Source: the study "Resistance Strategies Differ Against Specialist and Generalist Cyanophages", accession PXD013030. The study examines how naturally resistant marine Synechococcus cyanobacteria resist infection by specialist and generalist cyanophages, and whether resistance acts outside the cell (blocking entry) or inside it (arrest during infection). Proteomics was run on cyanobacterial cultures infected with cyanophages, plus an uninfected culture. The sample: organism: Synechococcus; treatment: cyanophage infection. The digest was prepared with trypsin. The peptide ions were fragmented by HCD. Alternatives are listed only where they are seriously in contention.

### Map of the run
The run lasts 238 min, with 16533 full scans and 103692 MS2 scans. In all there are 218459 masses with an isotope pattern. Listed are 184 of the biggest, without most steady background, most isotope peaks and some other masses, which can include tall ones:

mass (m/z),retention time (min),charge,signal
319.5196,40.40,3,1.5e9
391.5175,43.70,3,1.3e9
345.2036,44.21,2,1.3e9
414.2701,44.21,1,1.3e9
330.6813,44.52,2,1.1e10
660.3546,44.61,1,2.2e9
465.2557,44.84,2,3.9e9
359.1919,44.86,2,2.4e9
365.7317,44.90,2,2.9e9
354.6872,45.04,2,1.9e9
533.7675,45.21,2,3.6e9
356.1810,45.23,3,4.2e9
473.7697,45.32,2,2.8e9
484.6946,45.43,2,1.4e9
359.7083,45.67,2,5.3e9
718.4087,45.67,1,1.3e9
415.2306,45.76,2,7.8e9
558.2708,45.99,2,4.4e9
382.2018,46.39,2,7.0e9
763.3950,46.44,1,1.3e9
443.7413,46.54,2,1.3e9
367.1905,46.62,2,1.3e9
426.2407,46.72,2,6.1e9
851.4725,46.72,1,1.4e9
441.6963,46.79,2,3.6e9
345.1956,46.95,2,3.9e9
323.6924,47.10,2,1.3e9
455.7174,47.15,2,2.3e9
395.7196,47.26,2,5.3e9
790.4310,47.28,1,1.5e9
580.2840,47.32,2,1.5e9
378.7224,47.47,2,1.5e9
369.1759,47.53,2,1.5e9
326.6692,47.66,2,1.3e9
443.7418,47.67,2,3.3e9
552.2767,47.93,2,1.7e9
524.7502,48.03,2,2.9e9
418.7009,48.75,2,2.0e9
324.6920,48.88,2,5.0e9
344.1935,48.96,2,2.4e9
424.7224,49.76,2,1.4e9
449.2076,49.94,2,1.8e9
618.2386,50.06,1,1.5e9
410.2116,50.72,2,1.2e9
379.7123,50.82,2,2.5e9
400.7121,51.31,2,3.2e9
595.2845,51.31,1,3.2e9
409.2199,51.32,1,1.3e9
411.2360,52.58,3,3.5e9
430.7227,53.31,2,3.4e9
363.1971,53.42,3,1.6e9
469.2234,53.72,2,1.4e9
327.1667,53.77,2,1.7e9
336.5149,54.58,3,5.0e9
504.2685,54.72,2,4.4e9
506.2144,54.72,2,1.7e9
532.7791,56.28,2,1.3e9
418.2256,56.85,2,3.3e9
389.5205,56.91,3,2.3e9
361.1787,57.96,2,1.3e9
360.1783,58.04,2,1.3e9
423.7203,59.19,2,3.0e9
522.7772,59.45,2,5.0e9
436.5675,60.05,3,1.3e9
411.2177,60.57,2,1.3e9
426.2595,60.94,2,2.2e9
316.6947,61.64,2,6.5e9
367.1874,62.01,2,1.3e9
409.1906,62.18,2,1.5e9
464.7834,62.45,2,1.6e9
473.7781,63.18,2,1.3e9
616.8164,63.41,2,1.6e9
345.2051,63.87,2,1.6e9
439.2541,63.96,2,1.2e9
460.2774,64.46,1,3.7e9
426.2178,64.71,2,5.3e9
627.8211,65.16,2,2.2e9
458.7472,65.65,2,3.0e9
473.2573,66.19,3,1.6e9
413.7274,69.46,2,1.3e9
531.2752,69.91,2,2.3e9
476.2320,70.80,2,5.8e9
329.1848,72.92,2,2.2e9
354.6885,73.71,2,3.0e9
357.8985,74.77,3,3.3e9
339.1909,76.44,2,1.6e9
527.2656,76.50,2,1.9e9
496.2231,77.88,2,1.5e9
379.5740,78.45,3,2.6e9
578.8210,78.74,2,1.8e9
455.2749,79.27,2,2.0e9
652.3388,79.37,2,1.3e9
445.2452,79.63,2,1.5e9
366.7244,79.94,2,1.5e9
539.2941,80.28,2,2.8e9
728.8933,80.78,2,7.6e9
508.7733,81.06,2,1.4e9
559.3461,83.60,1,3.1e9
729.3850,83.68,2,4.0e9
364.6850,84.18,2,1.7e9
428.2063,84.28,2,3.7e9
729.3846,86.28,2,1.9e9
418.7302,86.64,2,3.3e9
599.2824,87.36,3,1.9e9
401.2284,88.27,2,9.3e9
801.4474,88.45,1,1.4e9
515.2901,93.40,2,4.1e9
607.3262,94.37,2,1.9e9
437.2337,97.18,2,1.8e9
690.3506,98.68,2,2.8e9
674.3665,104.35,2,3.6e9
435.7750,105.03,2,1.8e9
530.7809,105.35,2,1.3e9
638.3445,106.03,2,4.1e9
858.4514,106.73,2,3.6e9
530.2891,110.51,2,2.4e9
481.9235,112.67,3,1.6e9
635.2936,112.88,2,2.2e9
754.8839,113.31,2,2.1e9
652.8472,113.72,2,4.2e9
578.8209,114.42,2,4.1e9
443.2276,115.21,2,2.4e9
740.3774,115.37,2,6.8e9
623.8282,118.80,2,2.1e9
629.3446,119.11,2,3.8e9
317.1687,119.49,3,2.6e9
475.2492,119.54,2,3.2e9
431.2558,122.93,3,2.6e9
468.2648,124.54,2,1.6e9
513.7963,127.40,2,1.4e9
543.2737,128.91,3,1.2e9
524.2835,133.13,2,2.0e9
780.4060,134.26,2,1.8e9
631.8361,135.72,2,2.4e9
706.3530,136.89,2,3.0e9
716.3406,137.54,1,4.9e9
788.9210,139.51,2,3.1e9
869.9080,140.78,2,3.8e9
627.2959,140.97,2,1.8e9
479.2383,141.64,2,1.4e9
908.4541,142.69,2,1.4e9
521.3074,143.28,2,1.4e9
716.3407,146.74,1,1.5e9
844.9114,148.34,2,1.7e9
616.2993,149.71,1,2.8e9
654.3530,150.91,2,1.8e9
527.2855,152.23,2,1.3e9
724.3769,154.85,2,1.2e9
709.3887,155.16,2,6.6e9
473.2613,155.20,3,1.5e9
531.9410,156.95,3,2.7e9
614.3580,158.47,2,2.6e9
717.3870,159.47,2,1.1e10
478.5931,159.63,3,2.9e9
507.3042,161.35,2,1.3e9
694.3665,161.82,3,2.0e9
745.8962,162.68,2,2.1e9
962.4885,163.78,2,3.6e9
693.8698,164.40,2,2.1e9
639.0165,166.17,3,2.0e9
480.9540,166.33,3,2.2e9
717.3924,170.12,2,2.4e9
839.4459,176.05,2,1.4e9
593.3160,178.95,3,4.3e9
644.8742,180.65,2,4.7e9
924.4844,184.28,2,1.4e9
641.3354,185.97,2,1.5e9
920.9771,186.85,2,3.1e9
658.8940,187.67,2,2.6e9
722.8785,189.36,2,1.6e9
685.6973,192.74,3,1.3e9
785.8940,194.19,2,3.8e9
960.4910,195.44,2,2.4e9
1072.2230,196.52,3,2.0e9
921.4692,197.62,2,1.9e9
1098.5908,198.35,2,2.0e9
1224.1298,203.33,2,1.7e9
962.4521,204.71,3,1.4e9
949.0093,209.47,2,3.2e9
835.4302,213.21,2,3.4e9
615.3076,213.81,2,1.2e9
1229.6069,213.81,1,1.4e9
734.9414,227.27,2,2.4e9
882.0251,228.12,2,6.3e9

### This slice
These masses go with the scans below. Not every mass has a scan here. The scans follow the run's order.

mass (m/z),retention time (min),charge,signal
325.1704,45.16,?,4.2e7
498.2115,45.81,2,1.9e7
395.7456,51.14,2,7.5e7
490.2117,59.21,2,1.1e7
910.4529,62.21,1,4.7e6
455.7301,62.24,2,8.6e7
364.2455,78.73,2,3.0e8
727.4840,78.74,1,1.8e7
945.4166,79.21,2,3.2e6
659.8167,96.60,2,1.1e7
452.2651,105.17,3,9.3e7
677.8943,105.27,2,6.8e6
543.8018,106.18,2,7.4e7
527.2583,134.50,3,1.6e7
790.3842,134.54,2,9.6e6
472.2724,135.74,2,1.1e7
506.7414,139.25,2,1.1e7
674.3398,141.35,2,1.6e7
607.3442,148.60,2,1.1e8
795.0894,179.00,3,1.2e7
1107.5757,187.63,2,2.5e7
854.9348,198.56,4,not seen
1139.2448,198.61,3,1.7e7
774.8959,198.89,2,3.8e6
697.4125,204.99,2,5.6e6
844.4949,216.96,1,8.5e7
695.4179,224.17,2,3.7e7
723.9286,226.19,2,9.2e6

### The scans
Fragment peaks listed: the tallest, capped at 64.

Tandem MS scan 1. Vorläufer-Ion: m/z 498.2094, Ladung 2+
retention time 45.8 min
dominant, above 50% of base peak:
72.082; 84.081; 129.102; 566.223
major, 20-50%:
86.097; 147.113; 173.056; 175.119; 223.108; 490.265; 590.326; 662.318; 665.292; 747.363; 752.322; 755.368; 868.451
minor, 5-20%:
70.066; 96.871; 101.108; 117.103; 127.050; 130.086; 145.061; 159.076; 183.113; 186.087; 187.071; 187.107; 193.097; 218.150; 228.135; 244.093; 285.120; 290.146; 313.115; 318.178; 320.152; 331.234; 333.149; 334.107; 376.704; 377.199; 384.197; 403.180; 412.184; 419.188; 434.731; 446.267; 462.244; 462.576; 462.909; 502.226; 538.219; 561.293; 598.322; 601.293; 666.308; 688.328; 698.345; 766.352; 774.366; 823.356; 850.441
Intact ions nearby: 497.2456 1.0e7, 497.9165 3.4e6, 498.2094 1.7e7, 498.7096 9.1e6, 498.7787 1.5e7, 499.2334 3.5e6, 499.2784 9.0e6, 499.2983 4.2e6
Top candidate: GDASVM(ox)EDR
How sure: secure
Runners-up: nothing close
Interpreted peaks: [(72.082, "V immonium"), (145.061, "a2"), (173.056, "b2"), (175.119, "y1"), (244.093, "b3"), (290.146, "y2"), (313.115, "b4-H2O"), (333.149, "y5++"), (403.180, "y7-H2O++"), (412.184, "y7++"), (419.188, "y3"), (502.226, "y4-CH4SO"), (566.223, "y4"), (601.293, "y5-CH4SO"), (665.292, "y5"), (688.328, "y6-CH4SO"), (752.322, "y6"), (823.356, "y7")]

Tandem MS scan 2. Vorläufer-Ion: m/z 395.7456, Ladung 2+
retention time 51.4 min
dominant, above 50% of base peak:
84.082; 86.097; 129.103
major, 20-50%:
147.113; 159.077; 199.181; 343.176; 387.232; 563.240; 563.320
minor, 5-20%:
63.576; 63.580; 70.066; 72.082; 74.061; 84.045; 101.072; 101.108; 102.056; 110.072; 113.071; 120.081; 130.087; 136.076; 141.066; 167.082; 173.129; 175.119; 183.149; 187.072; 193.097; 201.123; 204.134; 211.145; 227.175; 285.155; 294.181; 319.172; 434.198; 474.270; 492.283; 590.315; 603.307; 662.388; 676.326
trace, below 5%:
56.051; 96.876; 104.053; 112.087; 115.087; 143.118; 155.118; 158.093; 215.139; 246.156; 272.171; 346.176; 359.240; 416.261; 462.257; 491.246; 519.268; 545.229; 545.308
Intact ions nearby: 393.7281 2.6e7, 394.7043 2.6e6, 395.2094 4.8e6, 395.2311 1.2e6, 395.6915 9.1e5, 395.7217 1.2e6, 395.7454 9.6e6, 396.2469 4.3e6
Top candidate: KVAPTFK
How sure: secure
Runners-up: nothing close
Interpreted peaks: [(70.066, "P immonium"), (72.082, "V immonium"), (74.061, "T immonium"), (84.082, "K-NH3 immonium"), (101.108, "a1"), (120.081, "F immonium"), (129.103, "y1-H2O"), (130.087, "y1-NH3"), (147.113, "y1"), (211.145, "b2-NH3"), (294.181, "y2"), (346.176, "internal PTF"), (387.232, "prec-NH3++"), (474.270, "y4-H2O"), (492.283, "y4"), (545.308, "y5-H2O"), (563.320, "y5"), (662.388, "y6")]

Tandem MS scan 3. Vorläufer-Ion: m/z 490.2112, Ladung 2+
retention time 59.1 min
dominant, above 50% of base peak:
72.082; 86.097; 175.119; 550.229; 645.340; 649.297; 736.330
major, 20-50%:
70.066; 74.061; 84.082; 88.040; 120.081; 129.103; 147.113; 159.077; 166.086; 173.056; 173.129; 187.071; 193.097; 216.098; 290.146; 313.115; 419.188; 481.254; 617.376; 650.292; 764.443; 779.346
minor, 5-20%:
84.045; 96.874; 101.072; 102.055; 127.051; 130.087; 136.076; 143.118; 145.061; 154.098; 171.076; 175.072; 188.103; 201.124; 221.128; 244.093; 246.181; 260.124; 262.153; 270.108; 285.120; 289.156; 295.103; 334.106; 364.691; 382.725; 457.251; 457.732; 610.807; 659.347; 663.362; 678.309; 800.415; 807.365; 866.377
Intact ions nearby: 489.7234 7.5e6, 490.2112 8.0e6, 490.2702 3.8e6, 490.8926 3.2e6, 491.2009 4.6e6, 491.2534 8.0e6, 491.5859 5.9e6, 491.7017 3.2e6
Compared with scan 1, the neutral mass is about 16.00 Da lighter. The peaks in common include scan 1's b2, b3, y1, y2 and y3. Shifted by that mass: that scan's y4 to 550.229, y5 to 649.297, y6 to 736.330, y7 to 807.365.
Top candidate: GDASVMEDR
How sure: secure
Runners-up: nothing close
Interpreted peaks: [(72.082, "V immonium"), (84.045, "E-H2O immonium"), (88.040, "D immonium"), (102.055, "E immonium"), (145.061, "a2"), (173.056, "b2"), (175.119, "y1"), (216.098, "a3"), (244.093, "b3"), (290.146, "y2"), (313.115, "b4-H2O"), (419.188, "y3"), (550.229, "y4"), (649.297, "y5"), (736.330, "y6"), (807.365, "y7")]

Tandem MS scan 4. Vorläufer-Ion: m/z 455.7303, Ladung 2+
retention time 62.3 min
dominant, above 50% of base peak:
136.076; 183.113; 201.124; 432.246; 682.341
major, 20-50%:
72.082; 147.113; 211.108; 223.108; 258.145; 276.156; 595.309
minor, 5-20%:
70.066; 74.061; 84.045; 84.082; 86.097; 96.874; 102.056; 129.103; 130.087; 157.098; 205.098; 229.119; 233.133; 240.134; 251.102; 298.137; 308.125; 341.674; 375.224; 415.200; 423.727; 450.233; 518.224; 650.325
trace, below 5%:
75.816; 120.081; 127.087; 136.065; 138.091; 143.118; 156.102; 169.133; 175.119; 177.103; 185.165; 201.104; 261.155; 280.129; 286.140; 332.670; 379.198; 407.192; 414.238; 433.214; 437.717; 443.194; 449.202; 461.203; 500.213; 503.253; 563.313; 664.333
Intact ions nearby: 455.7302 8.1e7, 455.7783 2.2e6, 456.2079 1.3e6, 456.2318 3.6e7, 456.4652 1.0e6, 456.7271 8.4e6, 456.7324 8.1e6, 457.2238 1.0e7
Top candidate: EVSYGVEK
How sure: secure
Runners-up: nothing close
Interpreted peaks: [(72.082, "V immonium"), (84.045, "E-H2O immonium"), (84.082, "K-NH3 immonium"), (102.056, "a1"), (129.103, "y1-H2O"), (130.087, "y1-NH3"), (136.076, "Y immonium"), (147.113, "y1"), (157.098, "internal GV"), (201.124, "a2"), (211.108, "b2-H2O"), (223.108, "internal SY-CO"), (229.119, "b2"), (251.102, "internal SY"), (258.145, "y2-H2O"), (276.156, "y2"), (286.140, "internal GVE"), (298.137, "b3-H2O"), (308.125, "internal SYG"), (332.670, "y6-H2O++"), (341.674, "y6++"), (375.224, "y3"), (407.192, "internal VSYG"), (414.238, "y4-H2O"), (432.246, "y4"), (449.202, "internal YGVE"), (461.203, "b4-H2O"), (518.224, "b5-H2O"), (595.309, "y5"), (664.333, "y6-H2O"), (682.341, "y6")]

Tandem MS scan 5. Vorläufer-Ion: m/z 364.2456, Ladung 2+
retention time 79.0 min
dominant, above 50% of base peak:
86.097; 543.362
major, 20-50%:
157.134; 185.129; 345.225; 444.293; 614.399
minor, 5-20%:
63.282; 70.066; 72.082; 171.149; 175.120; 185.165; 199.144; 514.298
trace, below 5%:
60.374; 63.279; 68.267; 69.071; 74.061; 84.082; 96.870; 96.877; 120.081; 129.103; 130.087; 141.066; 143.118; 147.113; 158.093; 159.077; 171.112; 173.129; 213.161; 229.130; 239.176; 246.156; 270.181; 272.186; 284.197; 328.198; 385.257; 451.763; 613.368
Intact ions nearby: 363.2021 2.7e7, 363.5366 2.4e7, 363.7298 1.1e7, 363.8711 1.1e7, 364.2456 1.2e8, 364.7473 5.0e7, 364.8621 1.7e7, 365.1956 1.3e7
Top candidate: IAVVVAR
How sure: secure
Runners-up: nothing close
Interpreted peaks: [(72.082, "V immonium"), (86.097, "L/I immonium"), (143.118, "internal AV-CO"), (157.134, "a2"), (158.093, "y1-NH3"), (171.112, "internal AV"), (171.149, "internal VV-CO"), (175.120, "y1"), (185.129, "b2"), (199.144, "internal VV"), (229.130, "y2-NH3"), (246.156, "y2"), (270.181, "internal AVV"), (272.186, "y5++"), (284.197, "b3"), (328.198, "y3-NH3"), (345.225, "y3"), (444.293, "y4"), (543.362, "y5"), (614.399, "y6")]

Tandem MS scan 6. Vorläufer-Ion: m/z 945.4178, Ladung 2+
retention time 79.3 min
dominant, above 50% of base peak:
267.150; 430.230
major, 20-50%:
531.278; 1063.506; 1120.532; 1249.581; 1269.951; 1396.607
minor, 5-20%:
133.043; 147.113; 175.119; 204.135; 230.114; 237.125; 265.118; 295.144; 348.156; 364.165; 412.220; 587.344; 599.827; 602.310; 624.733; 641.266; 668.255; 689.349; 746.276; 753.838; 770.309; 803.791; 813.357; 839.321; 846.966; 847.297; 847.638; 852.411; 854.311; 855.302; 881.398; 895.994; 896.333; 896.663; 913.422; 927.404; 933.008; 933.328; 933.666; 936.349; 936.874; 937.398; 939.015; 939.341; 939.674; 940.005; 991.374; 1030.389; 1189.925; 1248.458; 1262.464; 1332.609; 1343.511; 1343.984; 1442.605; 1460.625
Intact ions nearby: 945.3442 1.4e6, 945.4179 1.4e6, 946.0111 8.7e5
Top candidate: YTTQM(ox)EGPNYSATPEGK
How sure: secure
Runners-up: nothing close
Interpreted peaks: [(147.113, "y1"), (204.135, "y2"), (230.114, "internal TQ"), (237.125, "a2"), (265.118, "b2"), (348.156, "b3-H2O"), (412.220, "y4-H2O"), (430.230, "y4"), (531.278, "y5"), (602.310, "y6"), (641.266, "b5"), (689.349, "y7"), (753.838, "y14-H2O++"), (770.309, "b6"), (813.357, "y15++"), (852.411, "y8"), (913.422, "prec-CH4SO++"), (1063.506, "y10"), (1120.532, "y11"), (1249.581, "y12"), (1332.609, "y13-CH4SO"), (1396.607, "y13"), (1442.605, "b13-H2O")]

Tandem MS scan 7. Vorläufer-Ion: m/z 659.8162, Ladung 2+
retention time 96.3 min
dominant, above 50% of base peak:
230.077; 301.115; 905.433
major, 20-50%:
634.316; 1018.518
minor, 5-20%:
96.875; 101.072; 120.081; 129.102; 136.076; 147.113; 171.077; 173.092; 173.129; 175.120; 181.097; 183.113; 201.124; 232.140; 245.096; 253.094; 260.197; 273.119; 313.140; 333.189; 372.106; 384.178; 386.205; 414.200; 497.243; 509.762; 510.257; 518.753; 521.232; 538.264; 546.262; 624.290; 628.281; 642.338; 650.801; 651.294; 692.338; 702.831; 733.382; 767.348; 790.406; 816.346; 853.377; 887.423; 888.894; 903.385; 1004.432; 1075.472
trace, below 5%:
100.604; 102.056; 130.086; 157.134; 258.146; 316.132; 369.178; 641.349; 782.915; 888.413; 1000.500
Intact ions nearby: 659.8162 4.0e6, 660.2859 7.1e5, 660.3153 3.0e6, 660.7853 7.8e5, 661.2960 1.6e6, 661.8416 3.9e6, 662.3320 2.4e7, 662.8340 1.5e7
Top candidate: DGGAIN(deam)GVISSDGR
How sure: secure
Runners-up: nothing close
Interpreted peaks: [(173.129, "internal IS-CO"), (175.120, "y1"), (183.113, "internal IS-H2O"), (201.124, "internal IS"), (230.077, "b3"), (232.140, "y2"), (273.119, "a4"), (301.115, "b4"), (386.205, "a5"), (414.200, "b5"), (509.762, "y10++"), (521.232, "y5"), (634.316, "y6"), (733.382, "y7"), (790.406, "y8"), (887.423, "y9-H2O"), (888.413, "y9-NH3"), (905.433, "y9"), (1000.500, "y10-H2O"), (1018.518, "y10")]

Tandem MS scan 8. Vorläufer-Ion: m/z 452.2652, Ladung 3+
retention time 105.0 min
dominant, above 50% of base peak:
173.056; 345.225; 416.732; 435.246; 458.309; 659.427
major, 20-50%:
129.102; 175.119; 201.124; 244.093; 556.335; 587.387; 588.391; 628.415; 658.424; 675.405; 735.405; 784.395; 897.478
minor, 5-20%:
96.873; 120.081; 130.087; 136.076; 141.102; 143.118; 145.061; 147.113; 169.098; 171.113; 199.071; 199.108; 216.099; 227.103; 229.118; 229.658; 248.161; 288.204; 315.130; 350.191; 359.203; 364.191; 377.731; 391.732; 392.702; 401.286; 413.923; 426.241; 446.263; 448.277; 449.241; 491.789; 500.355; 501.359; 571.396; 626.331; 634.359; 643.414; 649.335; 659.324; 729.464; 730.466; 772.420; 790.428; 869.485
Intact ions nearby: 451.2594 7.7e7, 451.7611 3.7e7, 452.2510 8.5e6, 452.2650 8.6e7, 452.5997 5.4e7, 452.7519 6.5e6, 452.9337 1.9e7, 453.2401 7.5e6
Top candidate: DKRPETGLLGLR
How sure: secure
Runners-up: nothing close
Interpreted peaks: [(175.119, "y1"), (227.103, "b2-NH3"), (229.658, "y4++"), (288.204, "y2"), (345.225, "y3"), (364.191, "b6++"), (392.702, "b7++"), (413.923, "y11+++"), (446.263, "prec-H2O+++"), (449.241, "b8++"), (458.309, "y4"), (556.335, "y10++"), (571.396, "y5"), (626.331, "b5"), (628.415, "y6"), (729.464, "y7"), (784.395, "b7"), (869.485, "a8"), (897.478, "b8")]

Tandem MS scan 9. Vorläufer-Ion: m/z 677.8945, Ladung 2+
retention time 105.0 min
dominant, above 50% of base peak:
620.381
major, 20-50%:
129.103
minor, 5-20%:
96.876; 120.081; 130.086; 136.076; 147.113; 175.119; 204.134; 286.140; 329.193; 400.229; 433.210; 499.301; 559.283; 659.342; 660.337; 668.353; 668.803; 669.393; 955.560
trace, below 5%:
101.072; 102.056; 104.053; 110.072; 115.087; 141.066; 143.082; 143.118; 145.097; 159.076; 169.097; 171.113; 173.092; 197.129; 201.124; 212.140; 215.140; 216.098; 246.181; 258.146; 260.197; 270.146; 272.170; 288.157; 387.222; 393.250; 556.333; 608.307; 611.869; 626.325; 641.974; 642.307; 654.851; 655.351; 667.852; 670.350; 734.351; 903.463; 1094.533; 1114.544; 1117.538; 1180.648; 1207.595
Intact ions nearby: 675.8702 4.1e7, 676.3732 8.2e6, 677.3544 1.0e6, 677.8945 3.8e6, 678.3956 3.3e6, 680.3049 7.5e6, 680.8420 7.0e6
Same neutral mass as scan 8, in a different charge state and at about the same time. Shared peaks include scan 8's b5, y1 and y10++.
Top candidate: DKRPETGLLGLR
How sure: probable
Runners-up: nothing close
Interpreted peaks: [(102.056, "E immonium"), (175.119, "y1"), (400.229, "b3"), (556.333, "y10++"), (611.869, "y11-NH3++"), (620.381, "y11++"), (626.325, "b5"), (955.560, "y9")]

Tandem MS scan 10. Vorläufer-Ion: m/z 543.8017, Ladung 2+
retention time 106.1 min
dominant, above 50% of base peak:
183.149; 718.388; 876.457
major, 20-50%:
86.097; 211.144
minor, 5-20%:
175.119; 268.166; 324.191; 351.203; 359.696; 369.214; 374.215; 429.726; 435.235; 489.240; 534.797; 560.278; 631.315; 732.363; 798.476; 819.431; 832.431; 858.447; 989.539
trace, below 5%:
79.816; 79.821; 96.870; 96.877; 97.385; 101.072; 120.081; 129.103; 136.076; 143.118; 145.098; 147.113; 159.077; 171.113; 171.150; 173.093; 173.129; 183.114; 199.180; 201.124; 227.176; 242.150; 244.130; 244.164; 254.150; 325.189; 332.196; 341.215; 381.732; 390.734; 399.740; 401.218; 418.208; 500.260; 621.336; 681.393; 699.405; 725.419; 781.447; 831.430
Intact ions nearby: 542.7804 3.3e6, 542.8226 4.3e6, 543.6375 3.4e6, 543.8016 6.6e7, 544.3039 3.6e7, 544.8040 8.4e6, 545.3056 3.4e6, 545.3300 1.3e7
Top candidate: PIGTPSVPYR
How sure: secure
Runners-up: nothing close
Interpreted peaks: [(86.097, "L/I immonium"), (136.076, "Y immonium"), (143.118, "internal IG-CO"), (159.077, "internal GT"), (171.113, "internal IG"), (175.119, "y1"), (183.149, "a2"), (211.144, "b2"), (268.166, "b3"), (351.203, "b4-H2O"), (359.696, "y6++"), (369.214, "b4"), (401.218, "y7-H2O++"), (418.208, "y3-NH3"), (429.726, "y8-H2O++"), (435.235, "y3"), (534.797, "prec-H2O++"), (621.336, "y5"), (718.388, "y6"), (819.431, "y7"), (858.447, "y8-H2O"), (876.457, "y8"), (989.539, "y9")]

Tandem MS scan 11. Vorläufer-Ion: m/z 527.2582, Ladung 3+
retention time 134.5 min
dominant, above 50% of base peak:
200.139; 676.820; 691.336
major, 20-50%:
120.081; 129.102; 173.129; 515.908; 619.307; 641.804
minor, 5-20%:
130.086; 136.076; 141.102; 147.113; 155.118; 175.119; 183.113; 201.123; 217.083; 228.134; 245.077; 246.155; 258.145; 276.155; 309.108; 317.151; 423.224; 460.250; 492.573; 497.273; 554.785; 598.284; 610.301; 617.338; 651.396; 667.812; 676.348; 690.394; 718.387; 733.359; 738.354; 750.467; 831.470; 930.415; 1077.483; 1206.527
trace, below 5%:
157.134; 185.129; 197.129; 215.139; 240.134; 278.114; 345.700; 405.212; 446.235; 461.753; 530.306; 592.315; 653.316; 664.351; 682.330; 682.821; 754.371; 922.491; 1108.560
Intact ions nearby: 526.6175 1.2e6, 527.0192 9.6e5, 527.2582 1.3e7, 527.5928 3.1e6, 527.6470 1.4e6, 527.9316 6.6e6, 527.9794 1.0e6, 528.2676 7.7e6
Top candidate: NLDEDALRTEFEK
How sure: secure
Runners-up: nothing close
Interpreted peaks: [(120.081, "F immonium"), (129.102, "y1-H2O"), (130.086, "y1-NH3"), (147.113, "y1"), (157.134, "internal AL-CO"), (185.129, "internal AL"), (200.139, "a2"), (217.083, "internal DE-CO"), (228.134, "b2"), (245.077, "internal DE"), (258.145, "y2-H2O"), (276.155, "y2"), (405.212, "y6++"), (423.224, "y3"), (461.753, "y7++"), (497.273, "y8++"), (554.785, "y9++"), (610.301, "y10-H2O++"), (619.307, "y10++"), (653.316, "y5"), (667.812, "y11-H2O++"), (676.820, "y11++"), (733.359, "y12++"), (922.491, "y7"), (1108.560, "y9")]

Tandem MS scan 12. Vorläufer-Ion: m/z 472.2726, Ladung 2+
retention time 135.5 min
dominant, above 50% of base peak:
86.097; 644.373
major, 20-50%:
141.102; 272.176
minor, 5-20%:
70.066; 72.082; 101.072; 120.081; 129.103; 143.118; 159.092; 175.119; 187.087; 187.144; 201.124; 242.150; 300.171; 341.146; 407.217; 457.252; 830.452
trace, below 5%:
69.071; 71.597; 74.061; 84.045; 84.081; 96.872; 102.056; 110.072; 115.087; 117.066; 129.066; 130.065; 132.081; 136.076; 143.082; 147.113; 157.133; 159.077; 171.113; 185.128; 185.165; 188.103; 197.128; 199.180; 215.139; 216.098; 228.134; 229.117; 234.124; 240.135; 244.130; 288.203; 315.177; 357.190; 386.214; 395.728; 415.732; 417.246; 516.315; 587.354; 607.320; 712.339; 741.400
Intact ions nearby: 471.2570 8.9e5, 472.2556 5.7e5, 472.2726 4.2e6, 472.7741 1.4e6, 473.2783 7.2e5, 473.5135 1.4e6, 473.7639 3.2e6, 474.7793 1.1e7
Top candidate: IWGAVLER
How sure: secure
Runners-up: nothing close
Interpreted peaks: [(72.082, "V immonium"), (84.045, "E-H2O immonium"), (86.097, "L/I immonium"), (101.072, "internal GA-CO"), (102.056, "E immonium"), (129.066, "internal GA"), (143.118, "internal AV-CO"), (159.092, "W immonium"), (171.113, "internal AV"), (175.119, "y1"), (228.134, "internal GAV"), (272.176, "a2"), (300.171, "b2"), (357.190, "b3"), (407.217, "y7-NH3++"), (415.732, "y7++"), (417.246, "y3"), (516.315, "y4"), (587.354, "y5"), (644.373, "y6"), (830.452, "y7")]

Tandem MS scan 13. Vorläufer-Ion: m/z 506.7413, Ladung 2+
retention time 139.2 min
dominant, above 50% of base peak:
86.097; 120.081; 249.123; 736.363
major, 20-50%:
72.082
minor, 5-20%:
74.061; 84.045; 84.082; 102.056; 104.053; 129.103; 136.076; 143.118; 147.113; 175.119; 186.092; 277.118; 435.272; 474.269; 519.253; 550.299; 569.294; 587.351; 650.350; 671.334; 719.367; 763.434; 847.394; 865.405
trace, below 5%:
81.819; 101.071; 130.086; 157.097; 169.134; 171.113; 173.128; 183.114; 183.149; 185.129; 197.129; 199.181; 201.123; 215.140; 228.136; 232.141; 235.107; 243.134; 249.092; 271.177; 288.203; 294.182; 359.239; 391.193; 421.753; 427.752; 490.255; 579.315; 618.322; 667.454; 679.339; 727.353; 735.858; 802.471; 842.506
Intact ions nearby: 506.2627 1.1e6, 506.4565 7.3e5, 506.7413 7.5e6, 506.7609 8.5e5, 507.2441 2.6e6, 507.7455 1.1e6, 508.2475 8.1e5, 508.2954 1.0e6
Top candidate: FEGEDFLR
How sure: secure
Runners-up: nothing close
Interpreted peaks: [(84.045, "E-H2O immonium"), (86.097, "L/I immonium"), (102.056, "E immonium"), (120.081, "F immonium"), (175.119, "y1"), (249.123, "a2"), (271.177, "y2-NH3"), (277.118, "b2"), (288.203, "y2"), (435.272, "y3"), (550.299, "y4"), (679.339, "y5"), (736.363, "y6"), (847.394, "y7-H2O"), (865.405, "y7")]

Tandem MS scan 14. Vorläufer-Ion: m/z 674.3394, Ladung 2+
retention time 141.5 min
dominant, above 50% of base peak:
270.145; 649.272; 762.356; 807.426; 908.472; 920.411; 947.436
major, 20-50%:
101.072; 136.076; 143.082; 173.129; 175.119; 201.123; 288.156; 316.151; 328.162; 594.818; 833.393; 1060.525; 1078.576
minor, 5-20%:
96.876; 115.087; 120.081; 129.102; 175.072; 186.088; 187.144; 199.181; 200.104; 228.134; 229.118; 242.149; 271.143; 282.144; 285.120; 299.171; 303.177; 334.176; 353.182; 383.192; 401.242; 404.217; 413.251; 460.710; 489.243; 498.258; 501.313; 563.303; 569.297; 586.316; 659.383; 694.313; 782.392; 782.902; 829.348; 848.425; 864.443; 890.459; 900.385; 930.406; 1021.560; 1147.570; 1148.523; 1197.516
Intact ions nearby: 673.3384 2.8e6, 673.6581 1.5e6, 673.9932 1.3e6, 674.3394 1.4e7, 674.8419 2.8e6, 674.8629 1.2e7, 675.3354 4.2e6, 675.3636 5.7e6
Top candidate: SSLLNAIC(cam)GEQR
How sure: secure
Runners-up: nothing close
Interpreted peaks: [(101.072, "Q immonium"), (175.072, "b2"), (175.119, "y1"), (270.145, "b3-H2O"), (288.156, "b3"), (299.171, "internal LNA"), (303.177, "y2"), (401.242, "b4"), (489.243, "y4"), (498.258, "b5-NH3"), (569.297, "b6-NH3"), (586.316, "b6"), (649.272, "y5"), (762.356, "y6"), (833.393, "y7"), (930.406, "y8-NH3"), (947.436, "y8"), (1060.525, "y9")]
Likely interfering peptide: AAQGITPFTDLSK (2+), giving b2 143.082, b4 328.162, y5 563.303, y7 807.426, y8 908.472, y9 1021.560, y10 1078.576

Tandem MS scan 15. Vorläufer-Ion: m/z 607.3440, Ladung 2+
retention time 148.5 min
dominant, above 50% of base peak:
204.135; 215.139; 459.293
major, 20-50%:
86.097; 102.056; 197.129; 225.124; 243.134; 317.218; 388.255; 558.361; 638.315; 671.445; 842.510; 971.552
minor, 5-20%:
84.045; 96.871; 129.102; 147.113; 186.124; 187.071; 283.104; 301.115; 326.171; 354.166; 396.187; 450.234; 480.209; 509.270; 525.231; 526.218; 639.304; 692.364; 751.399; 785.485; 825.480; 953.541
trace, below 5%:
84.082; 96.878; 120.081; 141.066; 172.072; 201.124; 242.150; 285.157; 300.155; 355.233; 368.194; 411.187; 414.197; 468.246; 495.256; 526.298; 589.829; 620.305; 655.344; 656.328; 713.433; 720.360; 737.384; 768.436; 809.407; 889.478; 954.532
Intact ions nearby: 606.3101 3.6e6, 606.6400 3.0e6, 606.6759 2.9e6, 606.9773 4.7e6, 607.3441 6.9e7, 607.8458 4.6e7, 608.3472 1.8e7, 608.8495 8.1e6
Top candidate: ELEGNLVAAIGK
How sure: secure
Runners-up: nothing close
Interpreted peaks: [(84.045, "E-H2O immonium"), (84.082, "K-NH3 immonium"), (86.097, "L/I immonium"), (102.056, "a1"), (129.102, "y1-H2O"), (147.113, "y1"), (172.072, "internal GN"), (186.124, "y2-H2O"), (187.071, "internal EG"), (204.135, "y2"), (215.139, "a2"), (225.124, "b2-H2O"), (242.150, "internal VAA"), (243.134, "b2"), (283.104, "internal EGN-H2O"), (285.157, "internal GNL"), (300.155, "internal LEG"), (301.115, "internal EGN"), (317.218, "y3"), (354.166, "b3-H2O"), (355.233, "internal LVAA"), (388.255, "y4"), (411.187, "b4-H2O"), (414.197, "internal LEGN"), (459.293, "y5"), (525.231, "b5-H2O"), (526.218, "b5-NH3"), (558.361, "y6"), (638.315, "b6-H2O"), (639.304, "b6-NH3"), (656.328, "b6"), (671.445, "y7"), (737.384, "b7-H2O"), (785.485, "y8"), (809.407, "b8-NH3"), (825.480, "y9-NH3"), (842.510, "y9"), (953.541, "y10-H2O"), (954.532, "y10-NH3"), (971.552, "y10")]

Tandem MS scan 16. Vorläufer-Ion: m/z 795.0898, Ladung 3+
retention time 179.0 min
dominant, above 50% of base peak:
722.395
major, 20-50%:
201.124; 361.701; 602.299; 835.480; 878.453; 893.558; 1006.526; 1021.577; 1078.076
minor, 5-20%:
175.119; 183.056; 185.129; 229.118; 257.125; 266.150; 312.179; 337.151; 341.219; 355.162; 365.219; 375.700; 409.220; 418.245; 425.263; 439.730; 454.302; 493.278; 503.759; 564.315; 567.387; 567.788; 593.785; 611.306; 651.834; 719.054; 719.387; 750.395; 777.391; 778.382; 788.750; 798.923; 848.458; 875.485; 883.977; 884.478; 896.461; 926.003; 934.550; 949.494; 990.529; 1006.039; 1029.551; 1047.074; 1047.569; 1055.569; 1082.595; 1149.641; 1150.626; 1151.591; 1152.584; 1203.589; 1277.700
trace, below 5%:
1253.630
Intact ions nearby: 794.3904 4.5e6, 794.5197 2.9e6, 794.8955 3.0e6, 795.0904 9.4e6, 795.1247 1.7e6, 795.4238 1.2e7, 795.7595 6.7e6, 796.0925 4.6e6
Top candidate: DLPPAVGAAWQQQSVLPAEIHR
How sure: secure
Runners-up: nothing close
Interpreted peaks: [(175.119, "y1"), (201.124, "a2"), (229.118, "b2"), (257.125, "internal QQ"), (266.150, "internal PPA"), (312.179, "y2"), (361.701, "y6++"), (365.219, "internal PPAV"), (418.245, "y7++"), (425.263, "y3"), (493.278, "internal PPAVGA"), (719.054, "y20+++"), (719.387, "y20+++ isotope"), (722.395, "y6"), (835.480, "y7"), (934.550, "y8"), (1021.577, "y9"), (1029.551, "y19++"), (1078.076, "y20++"), (1149.641, "y10"), (1277.700, "y11")]
Likely interfering peptide: ALGVLIKPPGAGLLIR (2+), giving b2 185.129, b4 341.219, b5 454.302, b6 567.387, y9 893.558

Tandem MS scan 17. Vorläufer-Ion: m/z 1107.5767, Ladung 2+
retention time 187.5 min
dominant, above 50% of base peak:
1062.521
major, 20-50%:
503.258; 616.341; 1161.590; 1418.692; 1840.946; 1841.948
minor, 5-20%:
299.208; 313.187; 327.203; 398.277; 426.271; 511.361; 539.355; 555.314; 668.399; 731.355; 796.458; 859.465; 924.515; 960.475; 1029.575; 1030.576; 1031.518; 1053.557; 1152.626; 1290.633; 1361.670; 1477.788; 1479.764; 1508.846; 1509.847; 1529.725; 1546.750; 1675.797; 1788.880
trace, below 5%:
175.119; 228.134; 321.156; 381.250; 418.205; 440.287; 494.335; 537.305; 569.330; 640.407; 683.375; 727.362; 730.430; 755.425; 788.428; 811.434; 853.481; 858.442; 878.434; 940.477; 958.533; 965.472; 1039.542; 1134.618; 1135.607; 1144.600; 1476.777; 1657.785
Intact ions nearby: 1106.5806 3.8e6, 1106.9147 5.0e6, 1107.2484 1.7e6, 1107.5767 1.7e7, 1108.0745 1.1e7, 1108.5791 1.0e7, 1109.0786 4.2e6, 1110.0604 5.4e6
Top candidate: LGGVVLEQGAEVPSFDLPGSSR
How sure: secure
Runners-up: nothing close
Interpreted peaks: [(175.119, "y1"), (228.134, "b3"), (299.208, "a4"), (313.187, "internal GGVV"), (327.203, "b4"), (398.277, "a5"), (426.271, "b5"), (503.258, "y5"), (511.361, "a6"), (539.355, "b6"), (616.341, "y6"), (640.407, "a7"), (668.399, "b7"), (796.458, "b8"), (853.481, "b9"), (878.434, "y8"), (924.515, "b10"), (965.472, "y9"), (1053.557, "b11"), (1062.521, "y10"), (1134.618, "b12-H2O"), (1135.607, "b12-NH3"), (1152.626, "b12"), (1161.590, "y11"), (1290.633, "y12"), (1361.670, "y13"), (1418.692, "y14"), (1529.725, "y15-NH3"), (1546.750, "y15"), (1657.785, "y16-H2O"), (1675.797, "y16"), (1788.880, "y17")]

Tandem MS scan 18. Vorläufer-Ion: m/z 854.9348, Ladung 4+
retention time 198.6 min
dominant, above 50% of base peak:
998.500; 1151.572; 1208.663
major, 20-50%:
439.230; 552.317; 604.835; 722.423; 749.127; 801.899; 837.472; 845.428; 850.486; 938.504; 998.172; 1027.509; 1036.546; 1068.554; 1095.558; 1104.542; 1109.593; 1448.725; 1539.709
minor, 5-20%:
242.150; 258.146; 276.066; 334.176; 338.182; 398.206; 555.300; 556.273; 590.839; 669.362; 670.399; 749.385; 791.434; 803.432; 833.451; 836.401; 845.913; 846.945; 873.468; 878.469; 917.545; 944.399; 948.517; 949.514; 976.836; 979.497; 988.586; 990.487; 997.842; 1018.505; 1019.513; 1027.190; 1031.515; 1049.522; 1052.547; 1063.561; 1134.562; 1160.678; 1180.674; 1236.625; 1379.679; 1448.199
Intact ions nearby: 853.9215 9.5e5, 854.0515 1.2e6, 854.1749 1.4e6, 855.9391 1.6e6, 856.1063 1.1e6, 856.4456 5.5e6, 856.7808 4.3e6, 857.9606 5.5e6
Top candidate: TGIELRPGLDGVPATQSAIC(cam)DIDGEQGLLTYR selected as M+1
How sure: probable
Runners-up: nothing close
Interpreted peaks: [(276.066, "internal C(cam)D"), (338.182, "y2"), (398.206, "internal PATQ"), (439.230, "y3"), (552.317, "y4"), (555.300, "b11++"), (556.273, "internal PATQSA"), (604.835, "b12++"), (722.423, "y6"), (803.432, "b16++"), (833.451, "y7-NH3"), (846.945, "b17++"), (850.486, "y7"), (873.468, "b18-H2O++"), (1019.513, "y9-NH3"), (1036.546, "y9"), (1104.542, "y20++"), (1109.593, "b11"), (1151.572, "y10"), (1180.674, "a12"), (1208.663, "b12"), (1379.679, "y12"), (1539.709, "y13")]

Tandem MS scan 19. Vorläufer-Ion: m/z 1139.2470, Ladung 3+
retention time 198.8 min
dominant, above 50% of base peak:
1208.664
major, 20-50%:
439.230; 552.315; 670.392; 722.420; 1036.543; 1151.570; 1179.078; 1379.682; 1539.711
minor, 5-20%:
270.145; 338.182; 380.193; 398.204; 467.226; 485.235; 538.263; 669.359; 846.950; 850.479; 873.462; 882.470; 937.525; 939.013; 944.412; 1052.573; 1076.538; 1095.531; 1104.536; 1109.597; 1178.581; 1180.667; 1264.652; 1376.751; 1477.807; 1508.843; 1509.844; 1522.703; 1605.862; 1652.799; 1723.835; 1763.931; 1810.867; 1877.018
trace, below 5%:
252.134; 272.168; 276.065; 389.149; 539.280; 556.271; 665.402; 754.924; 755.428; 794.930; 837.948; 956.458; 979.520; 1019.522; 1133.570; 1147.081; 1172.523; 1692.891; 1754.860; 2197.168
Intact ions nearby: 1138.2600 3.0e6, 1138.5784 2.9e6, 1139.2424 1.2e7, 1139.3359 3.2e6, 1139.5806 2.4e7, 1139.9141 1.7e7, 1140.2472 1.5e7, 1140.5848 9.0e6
Top candidate: TGIELRPGLDGVPATQSAIC(cam)DIDGEQGLLTYR
How sure: secure
Runners-up: nothing close
Interpreted peaks: [(252.134, "internal PAT-H2O"), (270.145, "internal PAT"), (276.065, "internal C(cam)D"), (338.182, "y2"), (389.149, "internal IC(cam)D"), (398.204, "internal PATQ"), (439.230, "y3"), (485.235, "internal PATQS"), (539.280, "internal PGLDGV"), (552.315, "y4"), (556.271, "internal PATQSA"), (665.402, "y5"), (670.392, "b6"), (722.420, "y6"), (837.948, "b17-H2O++"), (846.950, "b17++"), (850.479, "y7"), (873.462, "b18-H2O++"), (882.470, "b18++"), (939.013, "b19++"), (979.520, "y8"), (1019.522, "y9-NH3"), (1036.543, "y9"), (1052.573, "b10"), (1076.538, "b21++"), (1095.531, "y20-H2O++"), (1104.536, "y20++"), (1109.597, "b11"), (1133.570, "prec-NH3+++"), (1151.570, "y10"), (1180.667, "a12"), (1208.664, "b12"), (1264.652, "y11"), (1376.751, "b14"), (1379.682, "y12"), (1477.807, "b15"), (1539.711, "y13"), (1605.862, "b16"), (1652.799, "y14"), (1692.891, "b17"), (1723.835, "y15"), (1763.931, "b18"), (1810.867, "y16"), (1877.018, "b19")]

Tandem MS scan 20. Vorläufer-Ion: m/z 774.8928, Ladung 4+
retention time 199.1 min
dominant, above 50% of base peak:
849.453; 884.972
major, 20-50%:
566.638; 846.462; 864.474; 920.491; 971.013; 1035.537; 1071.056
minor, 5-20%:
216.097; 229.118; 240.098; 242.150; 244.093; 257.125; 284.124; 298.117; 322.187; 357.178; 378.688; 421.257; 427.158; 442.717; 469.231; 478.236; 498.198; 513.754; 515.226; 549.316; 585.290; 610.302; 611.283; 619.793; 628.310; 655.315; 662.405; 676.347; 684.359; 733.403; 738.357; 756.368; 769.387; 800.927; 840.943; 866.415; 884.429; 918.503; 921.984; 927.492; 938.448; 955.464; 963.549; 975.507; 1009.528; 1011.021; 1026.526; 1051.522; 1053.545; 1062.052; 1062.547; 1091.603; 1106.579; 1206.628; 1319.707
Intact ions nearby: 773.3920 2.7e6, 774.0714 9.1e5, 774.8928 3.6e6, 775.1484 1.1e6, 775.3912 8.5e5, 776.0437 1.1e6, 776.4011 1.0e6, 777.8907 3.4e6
Top candidate: QWEAIQQAAETAAPPVLLNRDEDFINR selected as M+1
How sure: probable
Runners-up: nothing close
Interpreted peaks: [(242.150, "internal IQ"), (257.125, "internal QQ"), (298.117, "b2-NH3"), (427.158, "b3-NH3"), (498.198, "b4-NH3"), (515.226, "b4"), (549.316, "y4"), (566.638, "y14+++"), (610.302, "b5-H2O"), (611.283, "b5-NH3"), (628.310, "b5"), (738.357, "b6-H2O"), (756.368, "b6"), (800.927, "y13++"), (840.943, "y14-NH3++"), (849.453, "y14++"), (866.415, "b7-H2O"), (884.429, "b7"), (884.972, "y15++"), (920.491, "y16++"), (955.464, "b8"), (971.013, "y17++"), (1026.526, "y18-H2O++"), (1035.537, "y18++"), (1062.052, "y19-H2O++"), (1062.547, "y19-NH3++"), (1071.056, "y19++"), (1106.579, "y20++")]

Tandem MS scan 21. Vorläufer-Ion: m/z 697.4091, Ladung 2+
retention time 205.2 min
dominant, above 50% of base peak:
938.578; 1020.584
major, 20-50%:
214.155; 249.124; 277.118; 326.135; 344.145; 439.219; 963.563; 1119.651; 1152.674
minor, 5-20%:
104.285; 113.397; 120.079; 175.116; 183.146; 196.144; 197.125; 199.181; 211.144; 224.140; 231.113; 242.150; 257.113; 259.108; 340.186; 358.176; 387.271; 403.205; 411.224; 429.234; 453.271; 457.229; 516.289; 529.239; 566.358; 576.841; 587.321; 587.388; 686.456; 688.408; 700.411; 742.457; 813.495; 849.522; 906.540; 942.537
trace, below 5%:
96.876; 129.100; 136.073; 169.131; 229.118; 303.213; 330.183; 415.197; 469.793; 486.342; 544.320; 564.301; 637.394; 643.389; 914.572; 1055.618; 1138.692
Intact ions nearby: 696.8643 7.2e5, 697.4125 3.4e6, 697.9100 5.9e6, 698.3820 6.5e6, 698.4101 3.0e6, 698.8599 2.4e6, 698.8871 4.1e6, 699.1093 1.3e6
Top candidate: QLPLELLALGGNR
How sure: probable
Runners-up: nothing close
Interpreted peaks: [(175.116, "y1"), (214.155, "a2"), (224.140, "b2-H2O"), (242.150, "b2"), (340.186, "internal PLE"), (403.205, "y4"), (453.271, "internal LPLE"), (516.289, "y5"), (564.301, "b5-NH3"), (566.358, "internal PLELL"), (576.841, "y11++"), (587.321, "y6"), (637.394, "internal PLELLA"), (688.408, "prec-H2O++"), (700.411, "y7"), (813.495, "y8"), (942.537, "y9"), (1055.618, "y10"), (1152.674, "y11")]
Likely interfering peptide: EFVGGGYVTVLVR (2+), giving b2 277.118, y3 387.271, y4 486.342, y5 587.388, y6 686.456, y7 849.522, y8 906.540, y9 963.563, y10 1020.584, y11 1119.651

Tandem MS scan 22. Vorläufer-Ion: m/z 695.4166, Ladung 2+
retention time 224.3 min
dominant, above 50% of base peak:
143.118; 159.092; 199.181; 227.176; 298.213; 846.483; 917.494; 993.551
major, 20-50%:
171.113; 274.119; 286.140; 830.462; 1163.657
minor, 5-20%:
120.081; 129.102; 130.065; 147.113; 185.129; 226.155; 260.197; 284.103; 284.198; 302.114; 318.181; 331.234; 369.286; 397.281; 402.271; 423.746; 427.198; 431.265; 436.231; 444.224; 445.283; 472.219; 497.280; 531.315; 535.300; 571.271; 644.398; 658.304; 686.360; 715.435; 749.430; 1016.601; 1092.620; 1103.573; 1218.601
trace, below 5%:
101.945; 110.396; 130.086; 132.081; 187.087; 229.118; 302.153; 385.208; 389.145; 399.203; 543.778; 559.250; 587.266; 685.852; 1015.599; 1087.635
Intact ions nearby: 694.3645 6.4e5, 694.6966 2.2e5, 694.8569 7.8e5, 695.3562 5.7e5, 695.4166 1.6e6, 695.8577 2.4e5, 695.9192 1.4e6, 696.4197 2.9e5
Top candidate: IIAVFPTLVFGGR
How sure: secure
Runners-up: nothing close
Interpreted peaks: [(120.081, "F immonium"), (199.181, "a2"), (227.176, "b2"), (284.198, "internal IAV"), (298.213, "b3"), (318.181, "internal AVF"), (369.286, "a4"), (397.281, "b4"), (423.746, "y8++"), (431.265, "internal IAVF"), (436.231, "y4"), (497.280, "y9++"), (535.300, "y5"), (749.430, "y7"), (846.483, "y8"), (993.551, "y9"), (1092.620, "y10"), (1163.657, "y11")]
Likely interfering peptide: GLDWSDAIEAALK (2+), giving y1 147.113, b2 171.113, y2 260.197, b3 286.140, y3 331.234, y4 402.271, b4 472.219, y5 531.315, b5 559.250, y6 644.398, y7 715.435, y8 830.462, y9 917.494, y10 1103.573, y11 1218.601

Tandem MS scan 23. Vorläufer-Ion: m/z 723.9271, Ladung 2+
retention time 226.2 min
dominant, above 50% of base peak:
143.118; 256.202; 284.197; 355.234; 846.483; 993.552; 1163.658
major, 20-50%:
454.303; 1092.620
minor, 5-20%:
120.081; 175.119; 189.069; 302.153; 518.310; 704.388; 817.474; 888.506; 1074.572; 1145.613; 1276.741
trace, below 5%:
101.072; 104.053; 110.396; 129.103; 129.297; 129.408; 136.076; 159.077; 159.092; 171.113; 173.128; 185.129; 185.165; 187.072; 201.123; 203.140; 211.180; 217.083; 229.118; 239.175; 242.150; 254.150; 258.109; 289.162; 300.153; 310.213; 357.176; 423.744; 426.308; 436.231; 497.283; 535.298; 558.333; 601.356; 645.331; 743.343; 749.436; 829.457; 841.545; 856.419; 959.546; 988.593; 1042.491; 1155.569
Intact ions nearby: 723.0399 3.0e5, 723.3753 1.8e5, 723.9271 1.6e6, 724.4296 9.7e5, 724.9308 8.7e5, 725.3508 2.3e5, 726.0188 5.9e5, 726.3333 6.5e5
Compared with scan 22, the neutral mass is about 57.02 Da heavier. Shared peaks include that scan's y5, y7, y8, y8++, y9, y9++, y10 and y11. Moved by the same mass: that scan's b2 to 284.197, b3 to 355.234, b4 to 454.303.
Top candidate: (cam)-IIAVFPTLVFGGR
How sure: probable
Runners-up: nothing close
Interpreted peaks: [(120.081, "F immonium"), (143.118, "a1"), (171.113, "b1"), (175.119, "y1"), (185.129, "internal IA"), (256.202, "a2"), (284.197, "b2"), (289.162, "y3"), (355.234, "b3"), (423.744, "y8++"), (426.308, "a4"), (436.231, "y4"), (454.303, "b4"), (497.283, "y9++"), (535.298, "y5"), (558.333, "internal PTLVF"), (749.436, "y7"), (829.457, "y8-NH3"), (846.483, "y8"), (993.552, "y9"), (1092.620, "y10"), (1163.658, "y11"), (1276.741, "y12")]

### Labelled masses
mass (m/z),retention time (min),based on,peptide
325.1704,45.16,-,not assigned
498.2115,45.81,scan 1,GDASVM(ox)EDR
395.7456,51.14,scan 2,KVAPTFK
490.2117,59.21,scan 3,GDASVMEDR
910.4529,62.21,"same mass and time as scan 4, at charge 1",EVSYGVEK
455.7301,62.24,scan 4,EVSYGVEK
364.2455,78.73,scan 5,IAVVVAR
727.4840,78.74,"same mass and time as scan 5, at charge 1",IAVVVAR
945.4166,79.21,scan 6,YTTQM(ox)EGPNYSATPEGK
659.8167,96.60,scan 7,DGGAIN(deam)GVISSDGR
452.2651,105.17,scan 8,DKRPETGLLGLR
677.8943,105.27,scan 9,DKRPETGLLGLR
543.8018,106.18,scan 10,PIGTPSVPYR
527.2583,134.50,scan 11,NLDEDALRTEFEK
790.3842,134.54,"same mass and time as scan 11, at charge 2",NLDEDALRTEFEK
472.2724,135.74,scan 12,IWGAVLER
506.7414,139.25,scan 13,FEGEDFLR
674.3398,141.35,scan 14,SSLLNAIC(cam)GEQR
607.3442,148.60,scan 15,ELEGNLVAAIGK
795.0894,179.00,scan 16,DLPPAVGAAWQQQSVLPAEIHR
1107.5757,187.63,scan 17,LGGVVLEQGAEVPSFDLPGSSR
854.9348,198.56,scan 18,TGIELRPGLDGVPATQSAIC(cam)DIDGEQGLLTYR selected as M+1
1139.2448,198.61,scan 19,TGIELRPGLDGVPATQSAIC(cam)DIDGEQGLLTYR
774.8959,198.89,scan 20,QWEAIQQAAETAAPPVLLNRDEDFINR selected as M+1
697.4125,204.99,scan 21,QLPLELLALGGNR
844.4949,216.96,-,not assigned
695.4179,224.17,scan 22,IIAVFPTLVFGGR
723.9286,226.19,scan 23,(cam)-IIAVFPTLVFGGR